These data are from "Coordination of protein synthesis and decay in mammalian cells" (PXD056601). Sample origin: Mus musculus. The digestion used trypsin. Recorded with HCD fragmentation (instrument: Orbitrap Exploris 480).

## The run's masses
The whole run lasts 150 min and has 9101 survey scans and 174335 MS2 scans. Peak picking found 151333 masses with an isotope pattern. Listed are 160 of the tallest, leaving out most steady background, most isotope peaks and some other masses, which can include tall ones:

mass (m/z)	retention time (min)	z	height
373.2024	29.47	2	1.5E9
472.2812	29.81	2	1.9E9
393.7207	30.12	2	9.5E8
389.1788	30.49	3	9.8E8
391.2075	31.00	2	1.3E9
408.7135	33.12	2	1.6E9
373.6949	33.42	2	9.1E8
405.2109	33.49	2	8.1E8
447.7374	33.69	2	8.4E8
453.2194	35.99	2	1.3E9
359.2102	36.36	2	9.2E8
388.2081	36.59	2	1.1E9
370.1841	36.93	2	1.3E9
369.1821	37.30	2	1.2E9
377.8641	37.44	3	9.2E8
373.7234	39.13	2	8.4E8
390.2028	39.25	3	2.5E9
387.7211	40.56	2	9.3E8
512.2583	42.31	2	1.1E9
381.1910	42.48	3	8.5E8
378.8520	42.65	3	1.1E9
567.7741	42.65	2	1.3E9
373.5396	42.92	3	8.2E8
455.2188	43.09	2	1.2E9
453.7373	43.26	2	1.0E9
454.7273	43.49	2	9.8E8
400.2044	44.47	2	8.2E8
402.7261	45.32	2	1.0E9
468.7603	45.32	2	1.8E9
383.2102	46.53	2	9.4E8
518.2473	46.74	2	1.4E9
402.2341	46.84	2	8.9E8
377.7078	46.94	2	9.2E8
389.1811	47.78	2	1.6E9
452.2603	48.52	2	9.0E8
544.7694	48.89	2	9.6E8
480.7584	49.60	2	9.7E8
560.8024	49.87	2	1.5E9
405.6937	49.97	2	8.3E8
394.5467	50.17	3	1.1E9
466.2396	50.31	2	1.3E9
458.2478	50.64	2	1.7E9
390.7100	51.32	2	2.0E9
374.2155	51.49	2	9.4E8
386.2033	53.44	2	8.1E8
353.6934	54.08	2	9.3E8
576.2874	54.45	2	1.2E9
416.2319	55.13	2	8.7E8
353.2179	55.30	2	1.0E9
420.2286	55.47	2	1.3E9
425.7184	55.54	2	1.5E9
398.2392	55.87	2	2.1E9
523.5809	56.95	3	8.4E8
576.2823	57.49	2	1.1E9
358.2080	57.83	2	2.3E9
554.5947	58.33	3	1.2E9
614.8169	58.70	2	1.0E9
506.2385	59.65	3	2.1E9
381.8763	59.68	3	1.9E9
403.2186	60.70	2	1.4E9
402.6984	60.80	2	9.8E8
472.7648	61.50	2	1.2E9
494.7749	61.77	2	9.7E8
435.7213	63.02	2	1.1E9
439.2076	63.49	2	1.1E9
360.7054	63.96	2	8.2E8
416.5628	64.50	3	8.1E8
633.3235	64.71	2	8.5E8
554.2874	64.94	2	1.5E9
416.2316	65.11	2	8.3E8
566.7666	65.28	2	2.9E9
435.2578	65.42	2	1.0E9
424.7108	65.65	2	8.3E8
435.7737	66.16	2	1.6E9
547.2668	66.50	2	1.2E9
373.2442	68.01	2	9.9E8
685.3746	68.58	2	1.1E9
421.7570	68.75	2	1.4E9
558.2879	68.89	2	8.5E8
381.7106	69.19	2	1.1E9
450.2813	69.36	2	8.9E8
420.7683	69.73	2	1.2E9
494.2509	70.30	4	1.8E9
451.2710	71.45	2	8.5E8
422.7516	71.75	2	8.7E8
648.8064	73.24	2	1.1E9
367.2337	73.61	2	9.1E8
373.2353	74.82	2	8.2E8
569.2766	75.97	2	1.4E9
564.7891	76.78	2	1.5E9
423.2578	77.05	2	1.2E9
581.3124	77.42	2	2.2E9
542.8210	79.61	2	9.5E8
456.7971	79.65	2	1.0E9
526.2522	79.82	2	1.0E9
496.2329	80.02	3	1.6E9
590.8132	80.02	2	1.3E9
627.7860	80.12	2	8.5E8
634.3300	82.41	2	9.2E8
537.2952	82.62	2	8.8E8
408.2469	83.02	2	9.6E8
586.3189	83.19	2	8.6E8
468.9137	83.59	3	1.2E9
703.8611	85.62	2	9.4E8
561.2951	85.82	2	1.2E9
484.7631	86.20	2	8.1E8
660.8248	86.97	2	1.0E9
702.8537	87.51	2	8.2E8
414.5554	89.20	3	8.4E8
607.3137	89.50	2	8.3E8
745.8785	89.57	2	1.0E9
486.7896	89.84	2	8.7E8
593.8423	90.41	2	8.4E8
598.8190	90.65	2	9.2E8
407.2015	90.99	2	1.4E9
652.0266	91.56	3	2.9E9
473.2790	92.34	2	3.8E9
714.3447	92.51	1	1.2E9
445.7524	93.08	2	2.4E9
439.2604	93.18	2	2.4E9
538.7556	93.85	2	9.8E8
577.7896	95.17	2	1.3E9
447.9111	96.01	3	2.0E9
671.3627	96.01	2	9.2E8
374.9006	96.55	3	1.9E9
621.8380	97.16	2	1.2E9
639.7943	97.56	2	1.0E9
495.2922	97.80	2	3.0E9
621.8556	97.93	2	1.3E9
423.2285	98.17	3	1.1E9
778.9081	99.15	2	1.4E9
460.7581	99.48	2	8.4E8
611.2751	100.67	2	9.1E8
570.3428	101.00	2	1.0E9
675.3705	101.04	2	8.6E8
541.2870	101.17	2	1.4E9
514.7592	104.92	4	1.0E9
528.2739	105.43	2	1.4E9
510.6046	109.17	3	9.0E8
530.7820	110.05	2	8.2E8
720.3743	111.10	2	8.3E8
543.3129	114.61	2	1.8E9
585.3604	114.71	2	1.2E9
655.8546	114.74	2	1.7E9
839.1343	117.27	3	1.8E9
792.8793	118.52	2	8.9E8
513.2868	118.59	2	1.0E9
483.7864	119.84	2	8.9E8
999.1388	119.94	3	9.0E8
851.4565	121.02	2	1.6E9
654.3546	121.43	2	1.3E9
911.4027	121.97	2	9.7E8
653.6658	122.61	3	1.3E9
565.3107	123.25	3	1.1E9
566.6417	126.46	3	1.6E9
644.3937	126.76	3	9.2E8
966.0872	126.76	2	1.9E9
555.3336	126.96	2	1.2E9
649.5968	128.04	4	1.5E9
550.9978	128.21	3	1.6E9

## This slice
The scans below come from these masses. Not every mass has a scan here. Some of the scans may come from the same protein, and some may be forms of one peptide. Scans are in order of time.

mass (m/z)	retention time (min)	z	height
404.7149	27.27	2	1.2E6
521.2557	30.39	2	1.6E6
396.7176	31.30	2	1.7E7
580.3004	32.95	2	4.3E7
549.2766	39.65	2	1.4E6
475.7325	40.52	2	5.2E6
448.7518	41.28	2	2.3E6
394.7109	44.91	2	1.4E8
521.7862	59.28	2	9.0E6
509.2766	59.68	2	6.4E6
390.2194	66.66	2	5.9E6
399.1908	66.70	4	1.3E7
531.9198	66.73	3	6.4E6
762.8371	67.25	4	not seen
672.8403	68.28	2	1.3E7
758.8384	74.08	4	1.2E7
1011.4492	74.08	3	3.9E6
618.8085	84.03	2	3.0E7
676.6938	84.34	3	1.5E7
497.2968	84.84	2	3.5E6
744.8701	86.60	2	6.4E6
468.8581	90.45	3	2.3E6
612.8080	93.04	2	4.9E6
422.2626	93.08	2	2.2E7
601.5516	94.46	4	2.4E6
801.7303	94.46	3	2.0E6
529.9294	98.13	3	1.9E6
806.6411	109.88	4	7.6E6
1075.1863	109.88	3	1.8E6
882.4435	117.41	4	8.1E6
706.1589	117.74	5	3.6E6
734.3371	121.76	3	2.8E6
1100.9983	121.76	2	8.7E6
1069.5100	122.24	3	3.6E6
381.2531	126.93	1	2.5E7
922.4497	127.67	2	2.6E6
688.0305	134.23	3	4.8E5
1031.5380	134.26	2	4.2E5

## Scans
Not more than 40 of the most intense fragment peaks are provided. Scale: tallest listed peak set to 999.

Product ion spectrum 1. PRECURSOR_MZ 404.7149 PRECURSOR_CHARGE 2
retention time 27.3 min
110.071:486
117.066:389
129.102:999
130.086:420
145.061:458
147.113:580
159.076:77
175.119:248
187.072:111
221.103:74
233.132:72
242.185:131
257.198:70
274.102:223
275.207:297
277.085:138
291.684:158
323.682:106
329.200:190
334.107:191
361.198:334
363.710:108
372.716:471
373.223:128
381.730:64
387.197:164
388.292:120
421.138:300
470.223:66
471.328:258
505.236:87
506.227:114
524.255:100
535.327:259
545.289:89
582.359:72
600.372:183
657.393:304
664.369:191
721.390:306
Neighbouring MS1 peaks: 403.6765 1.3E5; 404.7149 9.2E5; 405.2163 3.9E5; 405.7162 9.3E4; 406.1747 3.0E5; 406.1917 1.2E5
Fragment assignments: 129.102 y1-H2O | 147.113 y1 | 372.716 precursor-CH4SO²⁺ | 145.061 b2 | 130.086 y1-NH3 | 117.066 a2 | 361.198 y6²⁺ | 721.390 y6 | 657.393 y6-CH4SO | 421.138 b4 | 275.207 y2 | 535.327 y4 | 471.328 y4-CH4SO | 274.102 b3 | 664.369 y5 | 334.107 int. GEM[Oxidation] | 329.200 y6-CH4SO²⁺ | 600.372 y5-CH4SO | 277.085 int. EM[Oxidation] | 242.185 int. IK | 388.292 y3 | 187.072 int. GE | 323.682 y5-H2O²⁺ | 159.076 int. GE-CO | 257.198 y2-H2O | 470.223 b5-CH4SO
ID: SGEM[Oxidation]IKK
P(correct): 0.99
Source protein: Far upstream element-binding protein 2 (Khsrp, Q3U0V1)

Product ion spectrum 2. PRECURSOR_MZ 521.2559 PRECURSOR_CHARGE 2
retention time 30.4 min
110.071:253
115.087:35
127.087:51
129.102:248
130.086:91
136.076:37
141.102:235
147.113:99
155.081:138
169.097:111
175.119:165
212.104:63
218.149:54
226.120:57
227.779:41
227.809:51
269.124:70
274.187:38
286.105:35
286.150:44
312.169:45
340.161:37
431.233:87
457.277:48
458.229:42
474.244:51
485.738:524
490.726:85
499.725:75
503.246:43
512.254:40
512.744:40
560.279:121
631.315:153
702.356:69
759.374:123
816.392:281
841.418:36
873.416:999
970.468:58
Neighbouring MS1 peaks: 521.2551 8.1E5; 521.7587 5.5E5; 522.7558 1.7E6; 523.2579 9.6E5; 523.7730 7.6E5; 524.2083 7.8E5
Fragment assignments: 873.416 y9 | 485.738 y10²⁺ | 816.392 y8 | 141.102 a2 | 175.119 y1 | 631.315 y5 | 155.081 int. PG | 759.374 y7 | 560.279 y4 | 169.097 b2 | 431.233 y3 | 269.124 int. PGGG | 702.356 y6 | 212.104 int. PGG | 970.468 y10 | 226.120 b3 | 127.087 int. PG-CO | 286.150 y2-NH3 | 512.254 precursor-H2O²⁺ | 512.744 precursor-NH3²⁺ | 340.161 b5
ID: APGGGAAEQQR
P(correct): 0.99
Source protein: Chromobox protein homolog 2 (Cbx2, P30658)

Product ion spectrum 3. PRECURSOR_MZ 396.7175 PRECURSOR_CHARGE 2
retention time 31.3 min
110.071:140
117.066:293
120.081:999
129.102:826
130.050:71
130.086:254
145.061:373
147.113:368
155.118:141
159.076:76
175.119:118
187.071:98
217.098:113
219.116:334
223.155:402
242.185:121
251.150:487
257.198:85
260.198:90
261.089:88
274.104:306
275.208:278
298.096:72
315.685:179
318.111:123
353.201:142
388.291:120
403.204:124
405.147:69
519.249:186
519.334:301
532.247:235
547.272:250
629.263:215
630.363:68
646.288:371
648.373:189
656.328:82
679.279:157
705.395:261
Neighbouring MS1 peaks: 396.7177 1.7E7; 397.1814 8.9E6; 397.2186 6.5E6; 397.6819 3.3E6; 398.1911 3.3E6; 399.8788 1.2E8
Relative to scan 1, this peptide measures about 15.99 Da lighter. The peaks in common include that scan's b2, b3, y1, y2 and y3. Shifted by that mass, divided by the ion's charge: that scan's b4 to 405.147, y4 to 519.334, y5 to 648.373, y6 to 705.395, y6²⁺ to 353.201.
Fragment assignments: 129.102 y1-H2O | 145.061 b2 | 147.113 y1 | 274.104 b3 | 519.334 y4 | 117.066 a2 | 275.208 y2 | 705.395 y6 | 130.086 y1-NH3 | 648.373 y5 | 315.685 y5-H2O²⁺ | 353.201 y6²⁺ | 318.111 int. GEM | 388.291 y3 | 257.198 y2-H2O | 405.147 b4 | 630.363 y5-H2O
ID: SGEMIKK
P(correct): 0.99
Source protein: Far upstream element-binding protein 2 (Khsrp, Q3U0V1)

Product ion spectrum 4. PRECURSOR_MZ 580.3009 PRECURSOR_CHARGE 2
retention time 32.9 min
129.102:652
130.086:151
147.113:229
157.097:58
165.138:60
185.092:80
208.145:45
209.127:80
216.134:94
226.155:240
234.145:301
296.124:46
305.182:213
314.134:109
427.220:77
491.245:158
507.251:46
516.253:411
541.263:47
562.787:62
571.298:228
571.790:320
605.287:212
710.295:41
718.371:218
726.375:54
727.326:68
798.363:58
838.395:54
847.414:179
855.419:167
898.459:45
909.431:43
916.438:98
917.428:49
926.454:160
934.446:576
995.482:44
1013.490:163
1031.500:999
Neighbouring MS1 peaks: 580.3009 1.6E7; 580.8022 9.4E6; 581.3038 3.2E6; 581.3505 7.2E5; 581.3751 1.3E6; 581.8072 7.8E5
Fragment assignments: 1031.500 y10 | 129.102 y1-H2O | 934.446 y9 | 516.253 y10²⁺ | 571.790 precursor-NH3²⁺ | 234.145 y2 | 226.155 b2 | 147.113 y1 | 571.298 precursor-H2O²⁺ | 718.371 y7 | 305.182 y3 | 605.287 y6 | 847.414 y8 | 855.419 b8 | 1013.490 b10 | 926.454 b9 | 491.245 y5 | 130.086 y1-NH3 | 314.134 int. PSE | 916.438 y9-H2O | 216.134 y2-H2O | 185.092 int. PS | 209.127 b2-NH3 | 427.220 int. PSEL | 157.097 int. PS-CO | 726.375 b7 | 838.395 b8-NH3 | 917.428 y9-NH3 | 541.263 int. PSELN | 296.124 int. PSE-H2O | 507.251 b10²⁺ | 208.145 b2-H2O | 898.459 a9 | 995.482 b10-H2O | 909.431 b9-NH3
ID: KPSELNGEASK
P(correct): 0.99
Source protein: CD44 antigen (Cd44, P15379)

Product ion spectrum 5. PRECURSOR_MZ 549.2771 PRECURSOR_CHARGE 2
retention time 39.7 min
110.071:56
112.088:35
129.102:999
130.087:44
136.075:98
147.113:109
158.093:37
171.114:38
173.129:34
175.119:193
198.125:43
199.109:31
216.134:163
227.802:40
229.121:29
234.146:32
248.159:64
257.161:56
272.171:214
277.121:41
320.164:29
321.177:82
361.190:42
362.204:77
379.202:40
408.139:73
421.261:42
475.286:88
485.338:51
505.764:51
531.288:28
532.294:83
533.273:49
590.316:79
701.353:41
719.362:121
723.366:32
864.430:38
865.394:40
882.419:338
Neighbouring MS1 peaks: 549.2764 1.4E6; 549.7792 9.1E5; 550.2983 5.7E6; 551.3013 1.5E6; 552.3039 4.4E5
Fragment assignments: 129.102 y1-H2O | 882.419 y7 | 216.134 b2 | 719.362 y6 | 147.113 y1 | 136.075 Y immonium | 475.286 y4 | 590.316 y5 | 362.204 y3 | 408.139 int. YED | 248.159 y2 | 505.764 y8²⁺ | 130.087 y1-NH3 | 198.125 b2-H2O | 361.190 b3-H2O | 701.353 y6-H2O | 379.202 b3 | 865.394 y7-NH3 | 199.109 b2-NH3
ID: SKYEDLNTK
P(correct): 0.99
Source protein: Transforming acidic coiled-coil-containing protein 3 (Tacc3, Q9JJ11)

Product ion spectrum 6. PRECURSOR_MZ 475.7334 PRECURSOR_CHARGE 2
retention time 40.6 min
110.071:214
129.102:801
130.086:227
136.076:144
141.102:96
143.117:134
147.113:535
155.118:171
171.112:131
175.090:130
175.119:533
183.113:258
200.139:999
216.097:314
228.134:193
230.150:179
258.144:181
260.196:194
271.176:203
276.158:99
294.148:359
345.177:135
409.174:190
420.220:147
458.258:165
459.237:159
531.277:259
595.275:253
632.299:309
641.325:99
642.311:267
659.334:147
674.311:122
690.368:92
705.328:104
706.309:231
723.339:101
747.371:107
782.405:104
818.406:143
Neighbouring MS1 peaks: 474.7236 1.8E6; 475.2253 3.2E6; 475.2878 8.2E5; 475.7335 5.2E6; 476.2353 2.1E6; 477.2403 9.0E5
Fragment assignments: 200.139 a2 | 129.102 y1-H2O | 147.113 y1 | 294.148 y2 | 531.277 y5-CH4SO | 595.275 y5 | 706.309 y6-NH3 | 130.086 y1-NH3 | 228.134 b2 | 409.174 y3 | 230.150 y2-CH4SO | 659.334 y6-CH4SO | 818.406 y7-H2O | 345.177 y3-CH4SO | 705.328 y6-H2O | 723.339 y6
ID: NLQSVDM[Oxidation]K
P(correct): 0.99
Source protein: CD44 antigen (Cd44, P15379)

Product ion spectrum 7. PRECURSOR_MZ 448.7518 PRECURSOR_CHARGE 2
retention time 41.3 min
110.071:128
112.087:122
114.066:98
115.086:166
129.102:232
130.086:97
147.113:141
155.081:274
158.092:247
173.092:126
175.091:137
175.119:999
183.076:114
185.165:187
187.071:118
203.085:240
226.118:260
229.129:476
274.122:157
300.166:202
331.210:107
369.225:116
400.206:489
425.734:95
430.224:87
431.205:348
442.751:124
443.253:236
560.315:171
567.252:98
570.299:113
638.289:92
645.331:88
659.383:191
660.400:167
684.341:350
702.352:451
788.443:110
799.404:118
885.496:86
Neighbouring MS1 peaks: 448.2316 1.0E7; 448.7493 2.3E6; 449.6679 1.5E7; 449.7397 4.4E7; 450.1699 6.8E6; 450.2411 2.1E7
Fragment assignments: 175.119 y1 | 684.341 y6 | 158.092 y1-NH3 | 185.165 a2 | 112.087 R-NH3 immonium | 369.225 y3 | 570.299 y5
ID: VLNSNPPR
P(correct): 0.99
Source protein: Nucleoporin NDC1 (Ndc1, Q8VCB1)
Another precursor seems to contribute: VPGAQDGVR, 2+, precursor 449.74. Ions: 331.210 y3 | 645.331 y6 | 702.352 y7 | 799.404 y8

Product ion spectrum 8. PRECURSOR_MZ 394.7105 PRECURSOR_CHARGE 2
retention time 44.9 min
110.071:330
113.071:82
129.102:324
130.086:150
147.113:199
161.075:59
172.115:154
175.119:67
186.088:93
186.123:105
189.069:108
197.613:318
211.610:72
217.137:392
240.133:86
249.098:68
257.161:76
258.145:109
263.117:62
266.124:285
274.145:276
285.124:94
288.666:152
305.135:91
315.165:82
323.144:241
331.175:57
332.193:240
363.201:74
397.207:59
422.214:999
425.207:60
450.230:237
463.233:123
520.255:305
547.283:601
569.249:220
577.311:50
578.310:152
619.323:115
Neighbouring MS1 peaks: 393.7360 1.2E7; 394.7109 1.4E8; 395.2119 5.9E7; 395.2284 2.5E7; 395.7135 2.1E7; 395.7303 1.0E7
Fragment assignments: -
ID: no peptide assigned

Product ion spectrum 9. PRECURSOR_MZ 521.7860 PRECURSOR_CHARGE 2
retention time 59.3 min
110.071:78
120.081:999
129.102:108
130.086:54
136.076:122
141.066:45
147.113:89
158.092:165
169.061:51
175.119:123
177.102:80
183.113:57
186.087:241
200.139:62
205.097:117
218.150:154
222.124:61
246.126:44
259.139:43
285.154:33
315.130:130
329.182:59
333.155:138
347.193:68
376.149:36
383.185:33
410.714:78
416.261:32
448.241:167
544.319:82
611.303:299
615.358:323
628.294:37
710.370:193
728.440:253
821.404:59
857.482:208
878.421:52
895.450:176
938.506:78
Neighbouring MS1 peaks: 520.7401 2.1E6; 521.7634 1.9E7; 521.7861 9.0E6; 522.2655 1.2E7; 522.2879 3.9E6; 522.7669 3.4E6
Fragment assignments: 615.358 y5 | 728.440 y6 | 186.087 b2 | 857.482 y7 | 158.092 a2 | 315.130 b3 | 175.119 y1 | 544.319 y4 | 169.061 b2-NH3 | 416.261 y3
ID: NAEIAQQLR
P(correct): 0.99
Source protein: Mitochondrial inner membrane protein OXA1L (Oxa1l, Q8BGA9)
Another precursor seems to contribute: FGQVYTEAK, 2+, precursor 521.76. Ions: 147.113 y1 | 205.097 b2 | 218.150 y2 | 333.155 b3 | 347.193 y3 | 448.241 y4 | 611.303 y5 | 710.370 y6 | 895.450 y8

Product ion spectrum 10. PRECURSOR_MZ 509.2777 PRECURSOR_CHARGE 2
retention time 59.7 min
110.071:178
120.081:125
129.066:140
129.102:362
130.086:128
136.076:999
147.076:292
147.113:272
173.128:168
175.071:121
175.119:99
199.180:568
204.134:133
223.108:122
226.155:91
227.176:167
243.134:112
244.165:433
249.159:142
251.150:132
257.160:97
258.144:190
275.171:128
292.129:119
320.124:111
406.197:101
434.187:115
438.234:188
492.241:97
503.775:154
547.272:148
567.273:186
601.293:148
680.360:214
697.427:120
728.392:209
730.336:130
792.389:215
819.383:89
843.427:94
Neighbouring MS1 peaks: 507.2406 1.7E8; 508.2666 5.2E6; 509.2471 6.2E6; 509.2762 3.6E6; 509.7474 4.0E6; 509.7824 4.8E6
Fragment assignments: 199.180 a2 | 129.102 y1-H2O | 147.113 y1 | 227.176 b2 | 130.086 y1-NH3
ID: ILSPNMTNK
P(correct): 0.55
Source protein: Transforming acidic coiled-coil-containing protein 3 (Tacc3, Q9JJ11), if the peptide is right

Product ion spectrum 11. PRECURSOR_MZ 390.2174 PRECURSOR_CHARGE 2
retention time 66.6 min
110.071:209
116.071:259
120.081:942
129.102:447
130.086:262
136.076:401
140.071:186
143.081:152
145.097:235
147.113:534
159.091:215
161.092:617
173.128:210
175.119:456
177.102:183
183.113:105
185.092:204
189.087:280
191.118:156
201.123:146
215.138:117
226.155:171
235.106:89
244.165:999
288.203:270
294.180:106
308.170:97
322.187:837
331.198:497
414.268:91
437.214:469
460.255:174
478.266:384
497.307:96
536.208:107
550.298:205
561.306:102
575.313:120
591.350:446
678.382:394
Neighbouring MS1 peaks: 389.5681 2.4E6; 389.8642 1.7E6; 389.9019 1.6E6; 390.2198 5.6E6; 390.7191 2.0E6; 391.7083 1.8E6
Fragment assignments: 244.165 y2 | 120.081 F immonium | 161.092 a2 | 147.113 y1 | 331.198 y3 | 129.102 y1-H2O | 591.350 y5 | 678.382 y6 | 478.266 y4 | 189.087 b2 | 130.086 y1-NH3 | 173.128 int. SL-CO | 185.092 int. SP | 460.255 y4-H2O | 226.155 y2-H2O | 201.123 int. SL | 183.113 int. SL-H2O | 235.106 int. FS
ID: TSLFSPK
P(correct): 0.99
Source protein: Nucleoporin NDC1 (Ndc1, Q8VCB1)

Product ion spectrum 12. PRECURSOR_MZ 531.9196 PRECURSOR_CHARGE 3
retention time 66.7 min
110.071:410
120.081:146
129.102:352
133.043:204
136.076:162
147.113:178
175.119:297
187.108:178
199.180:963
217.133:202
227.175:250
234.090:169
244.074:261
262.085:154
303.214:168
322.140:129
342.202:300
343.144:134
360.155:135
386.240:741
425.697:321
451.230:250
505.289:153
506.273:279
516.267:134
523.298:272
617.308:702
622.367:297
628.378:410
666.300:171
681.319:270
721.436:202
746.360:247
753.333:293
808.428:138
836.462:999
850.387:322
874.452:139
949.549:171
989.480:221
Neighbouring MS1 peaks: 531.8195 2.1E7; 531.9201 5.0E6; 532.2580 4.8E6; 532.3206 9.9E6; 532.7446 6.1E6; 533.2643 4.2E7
Fragment assignments: 110.071 H immonium | 175.119 y1 | 244.074 b2-H2O | 746.360 y6 | 989.480 y8 | 133.043 a1 | 234.090 a2 | 262.085 b2 | 120.081 F immonium | 874.452 y7 | 360.155 int. PFD | 343.144 b3-H2O | 516.267 y4
ID: C[Carbamidomethyl]TVPFDKETGFHR
P(correct): 0.99
Source protein: SRA stem-loop-interacting RNA-binding protein, mitochondrial (Slirp, Q9D8T7)

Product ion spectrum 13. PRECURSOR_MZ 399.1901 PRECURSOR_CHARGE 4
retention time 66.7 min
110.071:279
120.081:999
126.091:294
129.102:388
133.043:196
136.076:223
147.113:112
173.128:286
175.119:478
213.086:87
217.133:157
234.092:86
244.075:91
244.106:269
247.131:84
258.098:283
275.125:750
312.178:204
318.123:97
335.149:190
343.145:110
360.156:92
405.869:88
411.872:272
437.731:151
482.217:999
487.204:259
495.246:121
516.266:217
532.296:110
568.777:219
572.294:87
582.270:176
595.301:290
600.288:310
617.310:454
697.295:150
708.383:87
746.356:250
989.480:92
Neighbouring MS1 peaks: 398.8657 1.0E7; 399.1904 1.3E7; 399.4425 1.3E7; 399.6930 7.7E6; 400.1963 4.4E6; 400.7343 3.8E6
The same neutral mass as scan 12, at another charge and at about the same time. The peaks in common include that scan's y1, y4, y6 and y8.
Fragment assignments: 120.081 F immonium | 175.119 y1 | 617.310 y5 | 600.288 y5-NH3 | 110.071 H immonium | 411.872 y10³⁺ | 746.356 y6 | 568.777 y9²⁺ | 516.266 y4 | 312.178 y2 | 133.043 a1 | 437.731 y7²⁺ | 495.246 y8²⁺ | 343.145 b3-H2O | 360.156 int. PFD | 989.480 y8 | 244.075 b2-H2O | 234.092 a2
ID: C[Carbamidomethyl]TVPFDKETGFHR
P(correct): 0.99
Source protein: SRA stem-loop-interacting RNA-binding protein, mitochondrial (Slirp, Q9D8T7)

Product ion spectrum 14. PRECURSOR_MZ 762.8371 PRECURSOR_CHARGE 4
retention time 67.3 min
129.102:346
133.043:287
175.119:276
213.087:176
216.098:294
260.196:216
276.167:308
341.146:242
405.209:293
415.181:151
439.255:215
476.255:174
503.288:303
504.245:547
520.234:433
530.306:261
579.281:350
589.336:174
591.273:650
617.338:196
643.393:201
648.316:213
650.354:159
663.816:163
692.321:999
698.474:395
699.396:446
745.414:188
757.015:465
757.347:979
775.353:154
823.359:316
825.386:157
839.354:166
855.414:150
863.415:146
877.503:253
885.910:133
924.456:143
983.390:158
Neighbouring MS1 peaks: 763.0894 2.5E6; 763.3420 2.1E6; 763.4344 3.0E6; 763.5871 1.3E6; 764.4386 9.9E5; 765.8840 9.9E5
Fragment assignments: 692.321 y6 | 591.273 y5 | 520.234 y4 | 276.167 y2 | 216.098 b2 | 405.209 y3 | 133.043 C(cam) immonium | 175.119 y1 | 341.146 int. PDQ | 648.316 b11²⁺ | 839.354 y7 | 825.386 b7 | 775.353 y7-CH4SO | 415.181 int. PSET | 855.414 b15²⁺ | 924.456 b8
ID: SQEMVHLVNKEPSETPDQC[Carbamidomethyl]M[Oxidation]TADETR
P(correct): 0.65
Runners-up: SQEM[Oxidation]VHLVNKEPSETPDQC[Carbamidomethyl]MTADETR (0.20)
Source protein: CD44 antigen (Cd44, P15379)

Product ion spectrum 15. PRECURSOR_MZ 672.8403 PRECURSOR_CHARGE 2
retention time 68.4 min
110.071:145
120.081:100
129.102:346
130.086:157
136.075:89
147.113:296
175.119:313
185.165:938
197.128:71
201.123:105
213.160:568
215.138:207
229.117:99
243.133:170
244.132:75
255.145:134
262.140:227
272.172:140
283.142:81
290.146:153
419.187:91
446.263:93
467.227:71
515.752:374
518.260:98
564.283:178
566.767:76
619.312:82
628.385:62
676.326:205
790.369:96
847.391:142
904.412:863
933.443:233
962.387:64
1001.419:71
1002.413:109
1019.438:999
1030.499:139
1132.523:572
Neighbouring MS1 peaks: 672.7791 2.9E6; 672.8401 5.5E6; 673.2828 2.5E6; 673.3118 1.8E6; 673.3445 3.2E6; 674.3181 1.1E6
Fragment assignments: 1019.438 y10 | 185.165 a2 | 904.412 y9 | 1132.523 y11 | 213.160 b2 | 175.119 y1 | 676.326 y6 | 290.146 y2 | 847.391 y8 | 1002.413 y10-NH3 | 201.123 int. TV | 229.117 int. IN[Deamidated] | 518.260 y4 | 790.369 y7 | 419.187 y3 | 566.767 y11²⁺ | 1001.419 y10-H2O
ID: LVIN[Deamidated]GGNGTVEDR
P(correct): 0.99
Source protein: CD44 antigen (Cd44, P15379)

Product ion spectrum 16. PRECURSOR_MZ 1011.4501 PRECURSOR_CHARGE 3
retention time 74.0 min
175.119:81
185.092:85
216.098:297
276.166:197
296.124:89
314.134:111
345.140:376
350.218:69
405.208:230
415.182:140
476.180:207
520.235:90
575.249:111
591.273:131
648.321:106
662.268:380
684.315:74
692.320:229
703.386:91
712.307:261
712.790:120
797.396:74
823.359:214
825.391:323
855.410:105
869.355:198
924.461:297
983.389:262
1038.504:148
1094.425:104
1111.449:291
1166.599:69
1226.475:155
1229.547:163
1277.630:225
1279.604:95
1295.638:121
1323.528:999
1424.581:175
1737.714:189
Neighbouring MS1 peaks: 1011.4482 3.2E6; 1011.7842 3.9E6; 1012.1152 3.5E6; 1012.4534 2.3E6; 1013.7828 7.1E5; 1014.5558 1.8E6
Fragment assignments: 1323.528 y11 | 662.268 y11²⁺ | 345.140 b3 | 825.391 b7 | 216.098 b2 | 924.461 b8 | 1111.449 y9 | 983.389 y8 | 712.307 b6 | 405.208 y3 | 692.320 y6 | 1277.630 b11-H2O | 823.359 y7 | 476.180 b4 | 869.355 y15²⁺ | 276.166 y2 | 1737.714 y15 | 1424.581 y12 | 1229.547 y21²⁺ | 1226.475 y10 | 1038.504 b9 | 415.182 int. PSET | 591.273 y5 | 1295.638 b11 | 712.790 y12²⁺ | 314.134 int. EPS | 575.249 b5 | 648.321 b11²⁺ | 855.410 b15²⁺ | 1094.425 y9-NH3 | 520.235 y4 | 296.124 int. EPS-H2O | 185.092 int. PS | 175.119 y1 | 797.396 a7 | 684.315 a6 | 1166.599 b10 | 350.218 int. VHL
ID: SQEMVHLVNKEPSETPDQC[Carbamidomethyl]MTADETR
P(correct): 0.99
Source protein: CD44 antigen (Cd44, P15379)

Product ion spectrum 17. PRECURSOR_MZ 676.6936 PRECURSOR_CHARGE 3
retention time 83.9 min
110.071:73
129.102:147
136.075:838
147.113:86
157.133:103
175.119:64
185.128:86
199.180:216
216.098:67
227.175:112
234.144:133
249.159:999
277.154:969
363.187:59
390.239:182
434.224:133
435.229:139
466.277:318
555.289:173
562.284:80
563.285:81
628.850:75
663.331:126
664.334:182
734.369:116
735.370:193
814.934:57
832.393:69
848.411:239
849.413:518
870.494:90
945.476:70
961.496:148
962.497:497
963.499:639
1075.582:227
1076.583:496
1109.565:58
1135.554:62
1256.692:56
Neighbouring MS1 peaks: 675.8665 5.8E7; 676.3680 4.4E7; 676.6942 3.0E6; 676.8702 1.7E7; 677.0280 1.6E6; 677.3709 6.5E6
Fragment assignments: 466.277 y4 | 157.133 a2 | 870.494 y8 | 185.128 b2 | 110.071 H immonium | 175.119 y1
ID: LASQGDSIGSQLGPIHPPPR via the M+1 peak
P(correct): 0.45
Runners-up: LASQGDSIGSQ[Deamidated]LGPIHPPPR (0.10)
Source protein: Far upstream element-binding protein 2 (Khsrp, Q3U0V1), if the peptide is right

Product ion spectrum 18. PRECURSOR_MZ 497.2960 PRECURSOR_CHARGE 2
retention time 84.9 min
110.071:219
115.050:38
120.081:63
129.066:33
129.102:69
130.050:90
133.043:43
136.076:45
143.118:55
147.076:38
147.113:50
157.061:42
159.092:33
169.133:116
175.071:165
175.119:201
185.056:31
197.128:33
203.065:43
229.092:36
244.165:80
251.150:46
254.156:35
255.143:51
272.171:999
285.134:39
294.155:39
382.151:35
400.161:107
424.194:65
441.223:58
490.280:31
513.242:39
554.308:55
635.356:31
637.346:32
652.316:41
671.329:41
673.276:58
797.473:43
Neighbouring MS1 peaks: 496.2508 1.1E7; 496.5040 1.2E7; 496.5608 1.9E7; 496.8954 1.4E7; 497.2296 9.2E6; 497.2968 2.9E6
Fragment assignments: -
ID: none found

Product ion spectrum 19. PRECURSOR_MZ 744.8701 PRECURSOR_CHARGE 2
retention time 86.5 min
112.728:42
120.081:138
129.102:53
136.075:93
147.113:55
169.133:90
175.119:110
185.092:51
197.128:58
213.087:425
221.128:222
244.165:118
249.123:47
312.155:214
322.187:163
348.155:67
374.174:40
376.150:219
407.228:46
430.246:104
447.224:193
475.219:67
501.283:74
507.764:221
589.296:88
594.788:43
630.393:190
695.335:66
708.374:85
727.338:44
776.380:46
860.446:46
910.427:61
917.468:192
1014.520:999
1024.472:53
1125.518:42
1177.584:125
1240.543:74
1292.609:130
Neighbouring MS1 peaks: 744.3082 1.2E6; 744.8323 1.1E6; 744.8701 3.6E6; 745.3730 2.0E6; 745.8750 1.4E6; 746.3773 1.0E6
Fragment assignments: 1014.520 y10 | 213.087 int. PD | 507.764 y10²⁺ | 376.150 int. PDY | 312.155 b3 | 447.224 a4 | 917.468 y9 | 630.393 y6 | 1292.609 y12 | 1177.584 y11 | 175.119 y1 | 136.075 Y immonium | 169.133 a2 | 589.296 y11²⁺ | 475.219 b4 | 695.335 y13²⁺ | 197.128 b2 | 185.092 int. PD-CO | 860.446 y8
ID: VPDYPGDDGSVLVR
P(correct): 0.99
Source protein: Prostaglandin G/H synthase 1 (Ptgs1, P22437)
Another precursor seems to contribute: TFDTNSDGTIDFR, 2+, precursor 744.83. Ions: 249.123 b2 | 322.187 y2 | 910.427 y8 | 1024.472 y9 | 1125.518 y10 | 1240.543 y11

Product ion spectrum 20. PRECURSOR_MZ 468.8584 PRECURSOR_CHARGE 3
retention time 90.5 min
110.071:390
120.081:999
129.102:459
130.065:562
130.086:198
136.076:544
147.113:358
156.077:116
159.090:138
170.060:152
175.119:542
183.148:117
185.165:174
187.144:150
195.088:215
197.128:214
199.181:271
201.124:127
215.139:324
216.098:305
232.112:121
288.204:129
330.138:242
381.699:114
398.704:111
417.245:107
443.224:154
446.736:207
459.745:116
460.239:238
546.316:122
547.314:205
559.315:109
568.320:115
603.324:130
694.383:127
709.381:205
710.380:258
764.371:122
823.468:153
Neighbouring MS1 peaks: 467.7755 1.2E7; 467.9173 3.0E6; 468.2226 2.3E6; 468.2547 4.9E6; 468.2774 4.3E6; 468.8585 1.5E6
Fragment assignments: -
ID: unidentified

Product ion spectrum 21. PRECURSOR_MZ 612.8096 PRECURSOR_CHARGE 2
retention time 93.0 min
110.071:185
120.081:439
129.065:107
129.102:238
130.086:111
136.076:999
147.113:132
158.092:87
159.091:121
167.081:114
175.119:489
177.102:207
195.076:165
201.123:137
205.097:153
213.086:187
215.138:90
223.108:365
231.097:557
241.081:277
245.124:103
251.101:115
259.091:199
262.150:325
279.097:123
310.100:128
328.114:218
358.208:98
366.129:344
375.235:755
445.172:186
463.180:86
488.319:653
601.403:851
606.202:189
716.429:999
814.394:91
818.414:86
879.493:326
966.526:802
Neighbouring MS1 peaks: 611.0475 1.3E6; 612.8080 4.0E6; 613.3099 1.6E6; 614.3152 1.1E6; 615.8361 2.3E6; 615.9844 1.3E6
Fragment assignments: 136.076 Y immonium | 716.429 y6 | 601.403 y5 | 966.526 y8 | 375.235 y3 | 488.319 y4 | 231.097 a2 | 175.119 y1 | 223.108 int. SY-CO | 366.129 int. SYD | 879.493 y7 | 262.150 y2 | 241.081 b2-H2O | 328.114 b3-H2O | 259.091 b2 | 606.202 b5-H2O | 201.123 int. LS | 279.097 int. YD | 251.101 int. SY | 245.124 y2-NH3 | 358.208 y3-NH3 | 158.092 y1-NH3
ID: EESYDLILSR
P(correct): 0.99
Source protein: Glutathione S-transferase A4 (Gsta4, P24472)

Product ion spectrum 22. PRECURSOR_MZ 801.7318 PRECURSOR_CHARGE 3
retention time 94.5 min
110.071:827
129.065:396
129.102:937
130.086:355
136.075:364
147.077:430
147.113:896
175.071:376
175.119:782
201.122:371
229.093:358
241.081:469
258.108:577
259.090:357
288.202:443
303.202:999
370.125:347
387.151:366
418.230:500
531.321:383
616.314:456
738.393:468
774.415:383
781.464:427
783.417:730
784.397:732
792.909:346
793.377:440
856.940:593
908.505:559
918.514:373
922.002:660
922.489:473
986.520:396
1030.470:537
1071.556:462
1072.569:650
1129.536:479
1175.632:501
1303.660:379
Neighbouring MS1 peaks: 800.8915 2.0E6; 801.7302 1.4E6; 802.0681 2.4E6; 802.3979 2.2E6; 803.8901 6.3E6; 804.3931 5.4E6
Fragment assignments: 303.202 y3 | 129.102 y1-H2O | 147.113 y1 | 110.071 H immonium | 922.002 y16²⁺ | 856.940 y15-NH3²⁺ | 258.108 int. QE | 1175.632 y10 | 418.230 y4 | 241.081 int. EE-H2O | 147.077 a2 | 781.464 y7 | 986.520 y17²⁺ | 531.321 y5 | 1303.660 y11 | 175.071 b2 | 918.514 y8 | 387.151 int. QEE | 259.090 int. EE | 130.086 y1-NH3 | 792.909 y14-NH3²⁺
ID: SSQEELQNALQQEHHIIDGVK
P(correct): 0.99
Source protein: SRA stem-loop-interacting RNA-binding protein, mitochondrial (Slirp, Q9D8T7)

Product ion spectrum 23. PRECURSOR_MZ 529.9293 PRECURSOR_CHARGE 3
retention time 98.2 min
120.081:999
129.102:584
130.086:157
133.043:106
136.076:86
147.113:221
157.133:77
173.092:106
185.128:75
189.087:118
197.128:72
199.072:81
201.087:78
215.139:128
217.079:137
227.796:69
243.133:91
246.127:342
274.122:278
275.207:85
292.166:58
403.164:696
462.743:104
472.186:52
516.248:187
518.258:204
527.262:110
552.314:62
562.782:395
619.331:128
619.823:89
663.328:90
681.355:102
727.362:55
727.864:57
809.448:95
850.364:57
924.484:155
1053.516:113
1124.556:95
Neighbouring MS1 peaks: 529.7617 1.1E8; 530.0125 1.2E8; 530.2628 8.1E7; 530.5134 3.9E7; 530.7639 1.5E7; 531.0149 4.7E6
Fragment assignments: -
ID: none found
Some peaks fit a peptide that may have been co-isolated: C[Carbamidomethyl]LELFSELAEDKENYKK, 4+, precursor 529.76. Ions: 147.113 y1 | 274.122 b2 | 275.207 y2 | 403.164 b3 | 516.248 b4 | 552.314 y4 | 681.355 y5 | 809.448 y6 | 924.484 y7 | 1053.516 y8 | 1124.556 y9

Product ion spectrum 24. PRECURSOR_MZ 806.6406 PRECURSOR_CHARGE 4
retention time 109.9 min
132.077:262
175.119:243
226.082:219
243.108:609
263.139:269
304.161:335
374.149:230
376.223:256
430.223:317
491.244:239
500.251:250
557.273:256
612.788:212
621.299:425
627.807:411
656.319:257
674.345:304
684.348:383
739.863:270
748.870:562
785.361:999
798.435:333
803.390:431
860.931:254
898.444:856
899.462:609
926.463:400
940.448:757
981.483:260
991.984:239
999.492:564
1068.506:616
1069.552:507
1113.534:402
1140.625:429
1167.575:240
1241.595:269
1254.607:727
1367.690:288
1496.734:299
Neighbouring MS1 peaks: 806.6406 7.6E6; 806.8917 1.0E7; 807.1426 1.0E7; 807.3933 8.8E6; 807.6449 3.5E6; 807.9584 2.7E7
Fragment assignments: 785.361 b6 | 898.444 b7 | 940.448 y7 | 1254.607 y10 | 1068.506 y8 | 243.108 int. NQ | 999.492 b8 | 748.870 y12²⁺ | 803.390 y6 | 621.299 b10²⁺ | 627.807 y10²⁺ | 1113.534 b9 | 926.463 y15²⁺ | 684.348 y11²⁺ | 304.161 y2 | 430.223 b3 | 674.345 y5 | 1496.734 y12 | 1367.690 y11 | 739.863 y12-H2O²⁺ | 1241.595 b10 | 981.483 b8-H2O | 656.319 b5 | 557.273 b9²⁺ | 860.931 y14-NH3²⁺ | 500.251 b8²⁺ | 175.119 y1 | 1167.575 y9 | 991.984 y16²⁺ | 491.244 b8-H2O²⁺ | 374.149 int. NQM | 612.788 b10-NH3²⁺
ID: C[Carbamidomethyl]LRPEELTNQMNQIEISVQHEQLEER
P(correct): 0.99
Source protein: Histone acetyltransferase type B catalytic subunit (Hat1, Q8BY71)

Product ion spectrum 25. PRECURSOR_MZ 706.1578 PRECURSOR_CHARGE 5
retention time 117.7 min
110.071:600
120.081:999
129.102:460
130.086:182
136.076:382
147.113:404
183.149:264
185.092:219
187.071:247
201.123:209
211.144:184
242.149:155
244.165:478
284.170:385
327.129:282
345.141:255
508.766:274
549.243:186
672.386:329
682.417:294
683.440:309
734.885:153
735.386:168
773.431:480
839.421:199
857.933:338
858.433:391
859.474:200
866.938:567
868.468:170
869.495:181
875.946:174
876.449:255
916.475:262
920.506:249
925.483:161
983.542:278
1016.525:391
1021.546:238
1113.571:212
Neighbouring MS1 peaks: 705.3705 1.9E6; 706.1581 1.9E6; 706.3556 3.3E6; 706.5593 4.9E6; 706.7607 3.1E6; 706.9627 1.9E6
Fragment assignments: 120.081 F immonium | 110.071 H immonium | 866.938 b15-H2O²⁺ | 773.431 y6 | 129.102 y1-H2O | 147.113 y1 | 284.170 y2 | 136.076 Y immonium | 672.386 y5 | 327.129 b3-H2O | 916.475 b16-H2O²⁺ | 345.141 b3 | 876.449 b15²⁺ 13C | 920.506 y7 | 187.071 int. GE | 1021.546 y8 | 185.092 int. PS | 201.123 int. TV | 839.421 y15²⁺ | 130.086 y1-NH3 | 875.946 b15²⁺ | 735.386 b13-NH3²⁺ | 925.483 b16²⁺ | 242.149 int. QI | 734.885 b13-H2O²⁺
ID: ETNFKPFGTLLHTYTVPSQTGGETFTFQIHK
P(correct): 0.90
Source protein: Histone acetyltransferase type B catalytic subunit (Hat1, Q8BY71)

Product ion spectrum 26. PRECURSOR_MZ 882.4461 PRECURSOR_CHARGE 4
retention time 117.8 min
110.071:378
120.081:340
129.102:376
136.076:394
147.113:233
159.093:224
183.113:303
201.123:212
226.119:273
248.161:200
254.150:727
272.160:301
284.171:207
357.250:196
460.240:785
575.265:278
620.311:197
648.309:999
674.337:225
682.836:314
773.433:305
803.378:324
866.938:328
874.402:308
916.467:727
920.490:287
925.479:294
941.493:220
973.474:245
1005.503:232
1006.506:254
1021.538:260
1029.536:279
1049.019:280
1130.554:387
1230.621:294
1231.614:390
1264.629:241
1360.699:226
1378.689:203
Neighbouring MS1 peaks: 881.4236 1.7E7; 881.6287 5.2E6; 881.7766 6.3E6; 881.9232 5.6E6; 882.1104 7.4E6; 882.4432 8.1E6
The same neutral mass as scan 25, in a different charge state and at about the same time. Recurring here: that scan's b16²⁺, y1, y2, y6, y7 and y8.
Fragment assignments: 916.467 b16-H2O²⁺ | 254.150 int. GTL-H2O | 136.076 Y immonium | 1231.614 b11-NH3 | 110.071 H immonium | 129.102 y1-H2O | 120.081 F immonium | 866.938 b15-H2O²⁺ | 773.433 y6 | 272.160 int. GTL | 925.479 b16²⁺ | 920.490 y7 | 1021.538 y8 | 1264.629 y11 | 147.113 y1 | 674.337 y12-H2O²⁺ | 284.171 y2 | 620.311 b5
ID: ETNFKPFGTLLHTYTVPSQTGGETFTFQIHK
P(correct): 0.90
Source protein: Histone acetyltransferase type B catalytic subunit (Hat1, Q8BY71)

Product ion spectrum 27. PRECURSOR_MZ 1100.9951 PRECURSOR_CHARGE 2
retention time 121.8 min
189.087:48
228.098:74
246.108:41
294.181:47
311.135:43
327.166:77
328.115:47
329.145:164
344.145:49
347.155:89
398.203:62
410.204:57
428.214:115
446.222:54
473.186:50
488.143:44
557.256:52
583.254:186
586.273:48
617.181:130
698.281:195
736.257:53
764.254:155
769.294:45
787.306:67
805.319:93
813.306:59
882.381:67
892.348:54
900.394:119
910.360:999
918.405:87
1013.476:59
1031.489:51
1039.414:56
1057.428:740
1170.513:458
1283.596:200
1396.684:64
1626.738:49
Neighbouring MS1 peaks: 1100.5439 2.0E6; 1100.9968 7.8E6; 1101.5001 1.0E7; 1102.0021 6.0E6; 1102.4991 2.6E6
Fragment assignments: 910.360 y7 | 1057.428 y8 | 1170.513 y9 | 1283.596 y10 | 698.281 y5 | 583.254 y4 | 329.145 b4-H2O | 764.254 int. PDDC[Carbamidomethyl]EF | 900.394 b9-H2O | 428.214 b5-H2O | 805.319 b8 | 347.155 b4 | 918.405 b9 | 228.098 b3-H2O | 787.306 b8-H2O | 1396.684 y11 | 1013.476 b10-H2O | 813.306 y6 | 1039.414 y8-H2O | 446.222 b5 | 892.348 y7-H2O | 557.256 b6-H2O | 1031.489 b10 | 473.186 int. EDDL | 344.145 int. VED | 1626.738 y13 | 189.087 b2 | 328.115 int. PDD | 294.181 y2 | 488.143 int. PDDC[Carbamidomethyl] | 246.108 b3
ID: TSGTVEDDLIIFPDDC[Carbamidomethyl]EFK
P(correct): 0.99
Source protein: Proteasomal ubiquitin receptor ADRM1 (Adrm1, Q9JKV1)

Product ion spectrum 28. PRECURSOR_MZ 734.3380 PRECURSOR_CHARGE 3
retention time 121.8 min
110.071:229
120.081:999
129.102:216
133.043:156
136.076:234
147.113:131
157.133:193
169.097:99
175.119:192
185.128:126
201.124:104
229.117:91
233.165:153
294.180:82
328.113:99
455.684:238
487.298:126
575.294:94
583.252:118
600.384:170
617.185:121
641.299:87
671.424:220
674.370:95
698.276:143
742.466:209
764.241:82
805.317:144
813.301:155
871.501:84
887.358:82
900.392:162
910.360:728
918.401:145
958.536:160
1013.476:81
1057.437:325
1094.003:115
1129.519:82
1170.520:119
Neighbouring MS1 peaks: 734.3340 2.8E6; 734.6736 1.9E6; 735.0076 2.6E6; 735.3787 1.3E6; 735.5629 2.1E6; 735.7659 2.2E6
Same neutral mass as scan 27, at another charge and at about the same time. Shared peaks include that scan's b9, y2, y4, y5, y6, y7, y8 and y9.
Fragment assignments: 120.081 F immonium | 910.360 y7 | 1057.437 y8 | 455.684 y7²⁺ | 129.102 y1-H2O | 900.392 b9-H2O | 133.043 C(cam) immonium | 813.301 y6 | 918.401 b9 | 805.317 b8 | 698.276 y5 | 147.113 y1 | 617.185 int. PDDC[Carbamidomethyl]E | 1170.520 y9 | 583.252 y4 | 201.124 int. TV | 328.113 int. PDD | 229.117 int. VE | 294.180 y2 | 1013.476 b10-H2O
ID: TSGTVEDDLIIFPDDC[Carbamidomethyl]EFK
P(correct): 0.99
Source protein: Proteasomal ubiquitin receptor ADRM1 (Adrm1, Q9JKV1)

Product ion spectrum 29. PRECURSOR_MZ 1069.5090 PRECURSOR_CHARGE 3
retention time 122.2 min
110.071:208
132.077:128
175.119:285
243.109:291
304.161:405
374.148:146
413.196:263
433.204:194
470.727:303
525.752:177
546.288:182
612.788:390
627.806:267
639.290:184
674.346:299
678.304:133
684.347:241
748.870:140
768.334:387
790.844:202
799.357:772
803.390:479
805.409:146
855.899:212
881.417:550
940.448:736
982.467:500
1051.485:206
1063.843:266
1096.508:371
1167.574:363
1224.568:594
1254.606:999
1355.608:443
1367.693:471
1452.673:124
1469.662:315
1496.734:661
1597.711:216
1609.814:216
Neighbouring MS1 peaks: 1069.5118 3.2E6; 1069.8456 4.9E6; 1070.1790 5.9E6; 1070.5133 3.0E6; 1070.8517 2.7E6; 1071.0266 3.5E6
Relative to scan 24, the neutral mass is about 17.03 Da lighter. The peaks in common include that scan's y7, y9, y10, y10²⁺, y11, y11²⁺, y12 and y12²⁺. Moved by the same mass: scan 24's b3 to 413.196, b5 to 639.290, b6 to 768.334, b7 to 881.417, b8 to 982.467.
Fragment assignments: 1254.606 y10 | 799.357 b13²⁺ | 940.448 y7 | 1496.734 y12 | 1224.568 b10 | 881.417 b7 | 982.467 b8 | 803.390 y6 | 1367.693 y11 | 1355.608 b11 | 304.161 y2 | 612.788 b10²⁺ | 768.334 b6 | 1096.508 b9 | 1167.574 y9 | 1469.662 b12 | 470.727 y7²⁺ | 674.346 y5 | 243.109 int. NQ | 175.119 y1 | 627.806 y10²⁺ | 1063.843 precursor-NH3³⁺ | 413.196 b3 | 684.347 y11²⁺ | 1597.711 b13 | 1609.814 y13 | 855.899 b14²⁺ | 110.071 H immonium | 1051.485 y8-NH3 | 790.844 b13-NH3²⁺ | 433.204 y3 | 639.290 b5 | 546.288 y4 | 525.752 y8-H2O²⁺ | 374.148 int. NQM | 805.409 y13²⁺ | 748.870 y12²⁺ | 678.304 b11²⁺
ID: C[Pyro-carbamidomethyl]LRPEELTNQMNQIEISVQHEQLEER
P(correct): 0.70
Source protein: Histone acetyltransferase type B catalytic subunit (Hat1, Q8BY71), if the peptide is right

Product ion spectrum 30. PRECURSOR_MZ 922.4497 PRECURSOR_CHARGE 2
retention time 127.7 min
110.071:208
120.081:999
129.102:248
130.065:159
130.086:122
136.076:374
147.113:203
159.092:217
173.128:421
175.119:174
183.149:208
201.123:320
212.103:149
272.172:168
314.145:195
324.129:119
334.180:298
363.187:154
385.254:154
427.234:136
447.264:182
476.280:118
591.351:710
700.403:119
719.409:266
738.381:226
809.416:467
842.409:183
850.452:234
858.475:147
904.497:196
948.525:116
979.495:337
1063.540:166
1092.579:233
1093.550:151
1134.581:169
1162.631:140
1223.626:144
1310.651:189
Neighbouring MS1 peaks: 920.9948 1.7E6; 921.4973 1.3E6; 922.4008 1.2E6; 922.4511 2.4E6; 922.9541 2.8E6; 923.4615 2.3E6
Fragment assignments: 120.081 F immonium | 591.351 y5 | 173.128 a2 | 979.495 y9 | 201.123 b2 | 719.409 y7 | 129.102 y1-H2O | 850.452 y8 | 1092.579 y10 | 147.113 y1 | 1310.651 y12 | 1223.626 y11 | 130.086 y1-NH3
ID: SIFGESMIEMGAPFSLK
P(correct): 0.99
Source protein: Prostaglandin G/H synthase 1 (Ptgs1, P22437)

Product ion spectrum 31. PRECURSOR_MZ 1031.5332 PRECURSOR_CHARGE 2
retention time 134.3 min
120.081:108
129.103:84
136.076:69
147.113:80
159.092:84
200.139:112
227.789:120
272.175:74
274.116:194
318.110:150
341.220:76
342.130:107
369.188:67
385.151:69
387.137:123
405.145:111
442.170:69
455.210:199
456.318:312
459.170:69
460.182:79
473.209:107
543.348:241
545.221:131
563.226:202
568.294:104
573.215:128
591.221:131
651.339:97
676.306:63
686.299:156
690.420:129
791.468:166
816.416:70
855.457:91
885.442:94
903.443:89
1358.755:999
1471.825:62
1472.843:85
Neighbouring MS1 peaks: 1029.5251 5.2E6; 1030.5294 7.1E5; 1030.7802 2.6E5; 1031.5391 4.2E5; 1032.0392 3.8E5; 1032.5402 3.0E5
Fragment assignments: 1358.755 y12 | 456.318 y4 | 543.348 y5 | 563.226 a5 | 455.210 int. IPED | 791.468 y7 | 686.299 b6-H2O | 318.110 b3 | 591.221 b5 | 690.420 y6 | 573.215 b5-H2O | 387.137 b4-H2O | 405.145 b4 | 120.081 F immonium | 342.130 int. PED | 568.294 int. PEDLL | 129.103 y1-H2O | 159.092 W immonium | 147.113 y1 | 460.182 int. GESW | 1471.825 y13
ID: MGESWIPEDLLTFSPVLK
P(correct): 0.99
Source protein: Heme A synthase COX15 (Cox15, Q8BJ03)

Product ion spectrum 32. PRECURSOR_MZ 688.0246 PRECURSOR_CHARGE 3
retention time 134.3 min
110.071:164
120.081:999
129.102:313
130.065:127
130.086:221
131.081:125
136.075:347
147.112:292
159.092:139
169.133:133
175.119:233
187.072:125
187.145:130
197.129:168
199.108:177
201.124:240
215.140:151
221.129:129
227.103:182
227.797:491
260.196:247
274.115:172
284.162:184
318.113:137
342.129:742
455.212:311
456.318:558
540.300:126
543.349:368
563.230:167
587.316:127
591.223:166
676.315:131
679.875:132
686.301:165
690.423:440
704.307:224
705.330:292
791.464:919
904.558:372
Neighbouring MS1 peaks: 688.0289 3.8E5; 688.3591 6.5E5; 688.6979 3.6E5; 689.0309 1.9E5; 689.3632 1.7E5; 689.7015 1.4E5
The same neutral mass as scan 31, at another charge and at about the same time. Recurring here: that scan's b3, b5, y1, y4, y5, y6 and y7.
Fragment assignments: 120.081 F immonium | 791.464 y7 | 342.129 int. PED | 456.318 y4 | 690.423 y6 | 904.558 y8 | 543.349 y5 | 129.102 y1-H2O | 455.212 int. IPED | 147.112 y1 | 260.196 y2 | 704.307 b6 | 130.086 y1-NH3 | 284.162 int. SPV | 227.103 int. PE | 199.108 int. PE-CO | 197.129 int. PV | 563.230 a5 | 591.223 b5 | 686.301 b6-H2O | 215.140 int. LT | 159.092 W immonium | 318.113 b3 | 169.133 int. PV-CO | 679.875 y12²⁺ | 676.315 a6 | 187.145 int. LT-CO | 187.072 int. GE
ID: MGESWIPEDLLTFSPVLK
P(correct): 0.99
Source protein: Heme A synthase COX15 (Cox15, Q8BJ03)

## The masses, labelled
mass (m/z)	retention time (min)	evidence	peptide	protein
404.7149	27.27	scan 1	SGEM[Oxidation]IKK	Khsrp
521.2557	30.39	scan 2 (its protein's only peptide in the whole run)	APGGGAAEQQR	Cbx2 (rests on one peptide)
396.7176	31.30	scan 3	SGEMIKK	Khsrp
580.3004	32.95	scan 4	KPSELNGEASK	Cd44
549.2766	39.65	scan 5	SKYEDLNTK	Tacc3
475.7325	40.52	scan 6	NLQSVDM[Oxidation]K	Cd44
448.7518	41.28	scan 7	VLNSNPPR	Ndc1
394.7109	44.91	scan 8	unknown	-
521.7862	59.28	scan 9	NAEIAQQLR	Oxa1l
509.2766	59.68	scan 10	ILSPNMTNK (uncertain)	Tacc3, if the peptide is right
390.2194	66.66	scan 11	TSLFSPK	Ndc1
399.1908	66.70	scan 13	C[Carbamidomethyl]TVPFDKETGFHR	Slirp
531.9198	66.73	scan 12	C[Carbamidomethyl]TVPFDKETGFHR	Slirp
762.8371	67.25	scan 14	SQEMVHLVNKEPSETPDQC[Carbamidomethyl]M[Oxidation]TADETR (site uncertain)	Cd44
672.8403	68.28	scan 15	LVIN[Deamidated]GGNGTVEDR	Cd44
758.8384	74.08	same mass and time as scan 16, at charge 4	SQEMVHLVNKEPSETPDQC[Carbamidomethyl]MTADETR	Cd44
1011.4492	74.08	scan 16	SQEMVHLVNKEPSETPDQC[Carbamidomethyl]MTADETR	Cd44
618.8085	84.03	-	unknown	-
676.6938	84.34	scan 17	LASQGDSIGSQLGPIHPPPR via the M+1 peak (only a guess)	Khsrp, if the peptide is right
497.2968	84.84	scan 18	unknown	-
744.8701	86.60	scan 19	VPDYPGDDGSVLVR	Ptgs1
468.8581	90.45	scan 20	unknown	-
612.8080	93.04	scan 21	EESYDLILSR	Gsta4
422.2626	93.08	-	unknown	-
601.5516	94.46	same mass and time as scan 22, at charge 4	SSQEELQNALQQEHHIIDGVK	Slirp
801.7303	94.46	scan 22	SSQEELQNALQQEHHIIDGVK	Slirp
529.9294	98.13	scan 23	unknown	-
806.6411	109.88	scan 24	C[Carbamidomethyl]LRPEELTNQMNQIEISVQHEQLEER	Hat1
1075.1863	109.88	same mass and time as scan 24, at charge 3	C[Carbamidomethyl]LRPEELTNQMNQIEISVQHEQLEER	Hat1
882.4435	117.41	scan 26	ETNFKPFGTLLHTYTVPSQTGGETFTFQIHK	Hat1
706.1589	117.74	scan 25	ETNFKPFGTLLHTYTVPSQTGGETFTFQIHK	Hat1
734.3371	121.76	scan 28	TSGTVEDDLIIFPDDC[Carbamidomethyl]EFK	Adrm1
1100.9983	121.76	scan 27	TSGTVEDDLIIFPDDC[Carbamidomethyl]EFK	Adrm1
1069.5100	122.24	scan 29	C[Pyro-carbamidomethyl]LRPEELTNQMNQIEISVQHEQLEER (uncertain)	Hat1, if the peptide is right
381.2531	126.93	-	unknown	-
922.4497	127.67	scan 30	SIFGESMIEMGAPFSLK	Ptgs1
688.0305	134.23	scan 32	MGESWIPEDLLTFSPVLK	Cox15
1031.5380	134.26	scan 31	MGESWIPEDLLTFSPVLK	Cox15

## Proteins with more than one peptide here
- Scans 4, 6, 14, 15 and 16: 4 peptides of CD44 antigen (Cd44, P15379). These scans cover residues 718-775 of its 778 residues.
- Scans 7 and 11: 2 peptides of Nucleoporin NDC1 (Ndc1, Q8VCB1). These scans cover residues 319-326 and 430-436 of its 673 residues.
- Scans 12, 13 and 22: 2 peptides of SRA stem-loop-interacting RNA-binding protein, mitochondrial (Slirp, Q9D8T7). These scans cover residues 48-60 and 68-88 of its 112 residues.
- Scans 19 and 30: 2 peptides of Prostaglandin G/H synthase 1 (Ptgs1, P22437). These scans cover residues 518-534 and 584-597 of its 602 residues.
- Scans 24, 25 and 26: 2 peptides of Histone acetyltransferase type B catalytic subunit (Hat1, Q8BY71). These scans cover residues 130-160 and 373-398 of its 416 residues. Scan 29 may belong here too.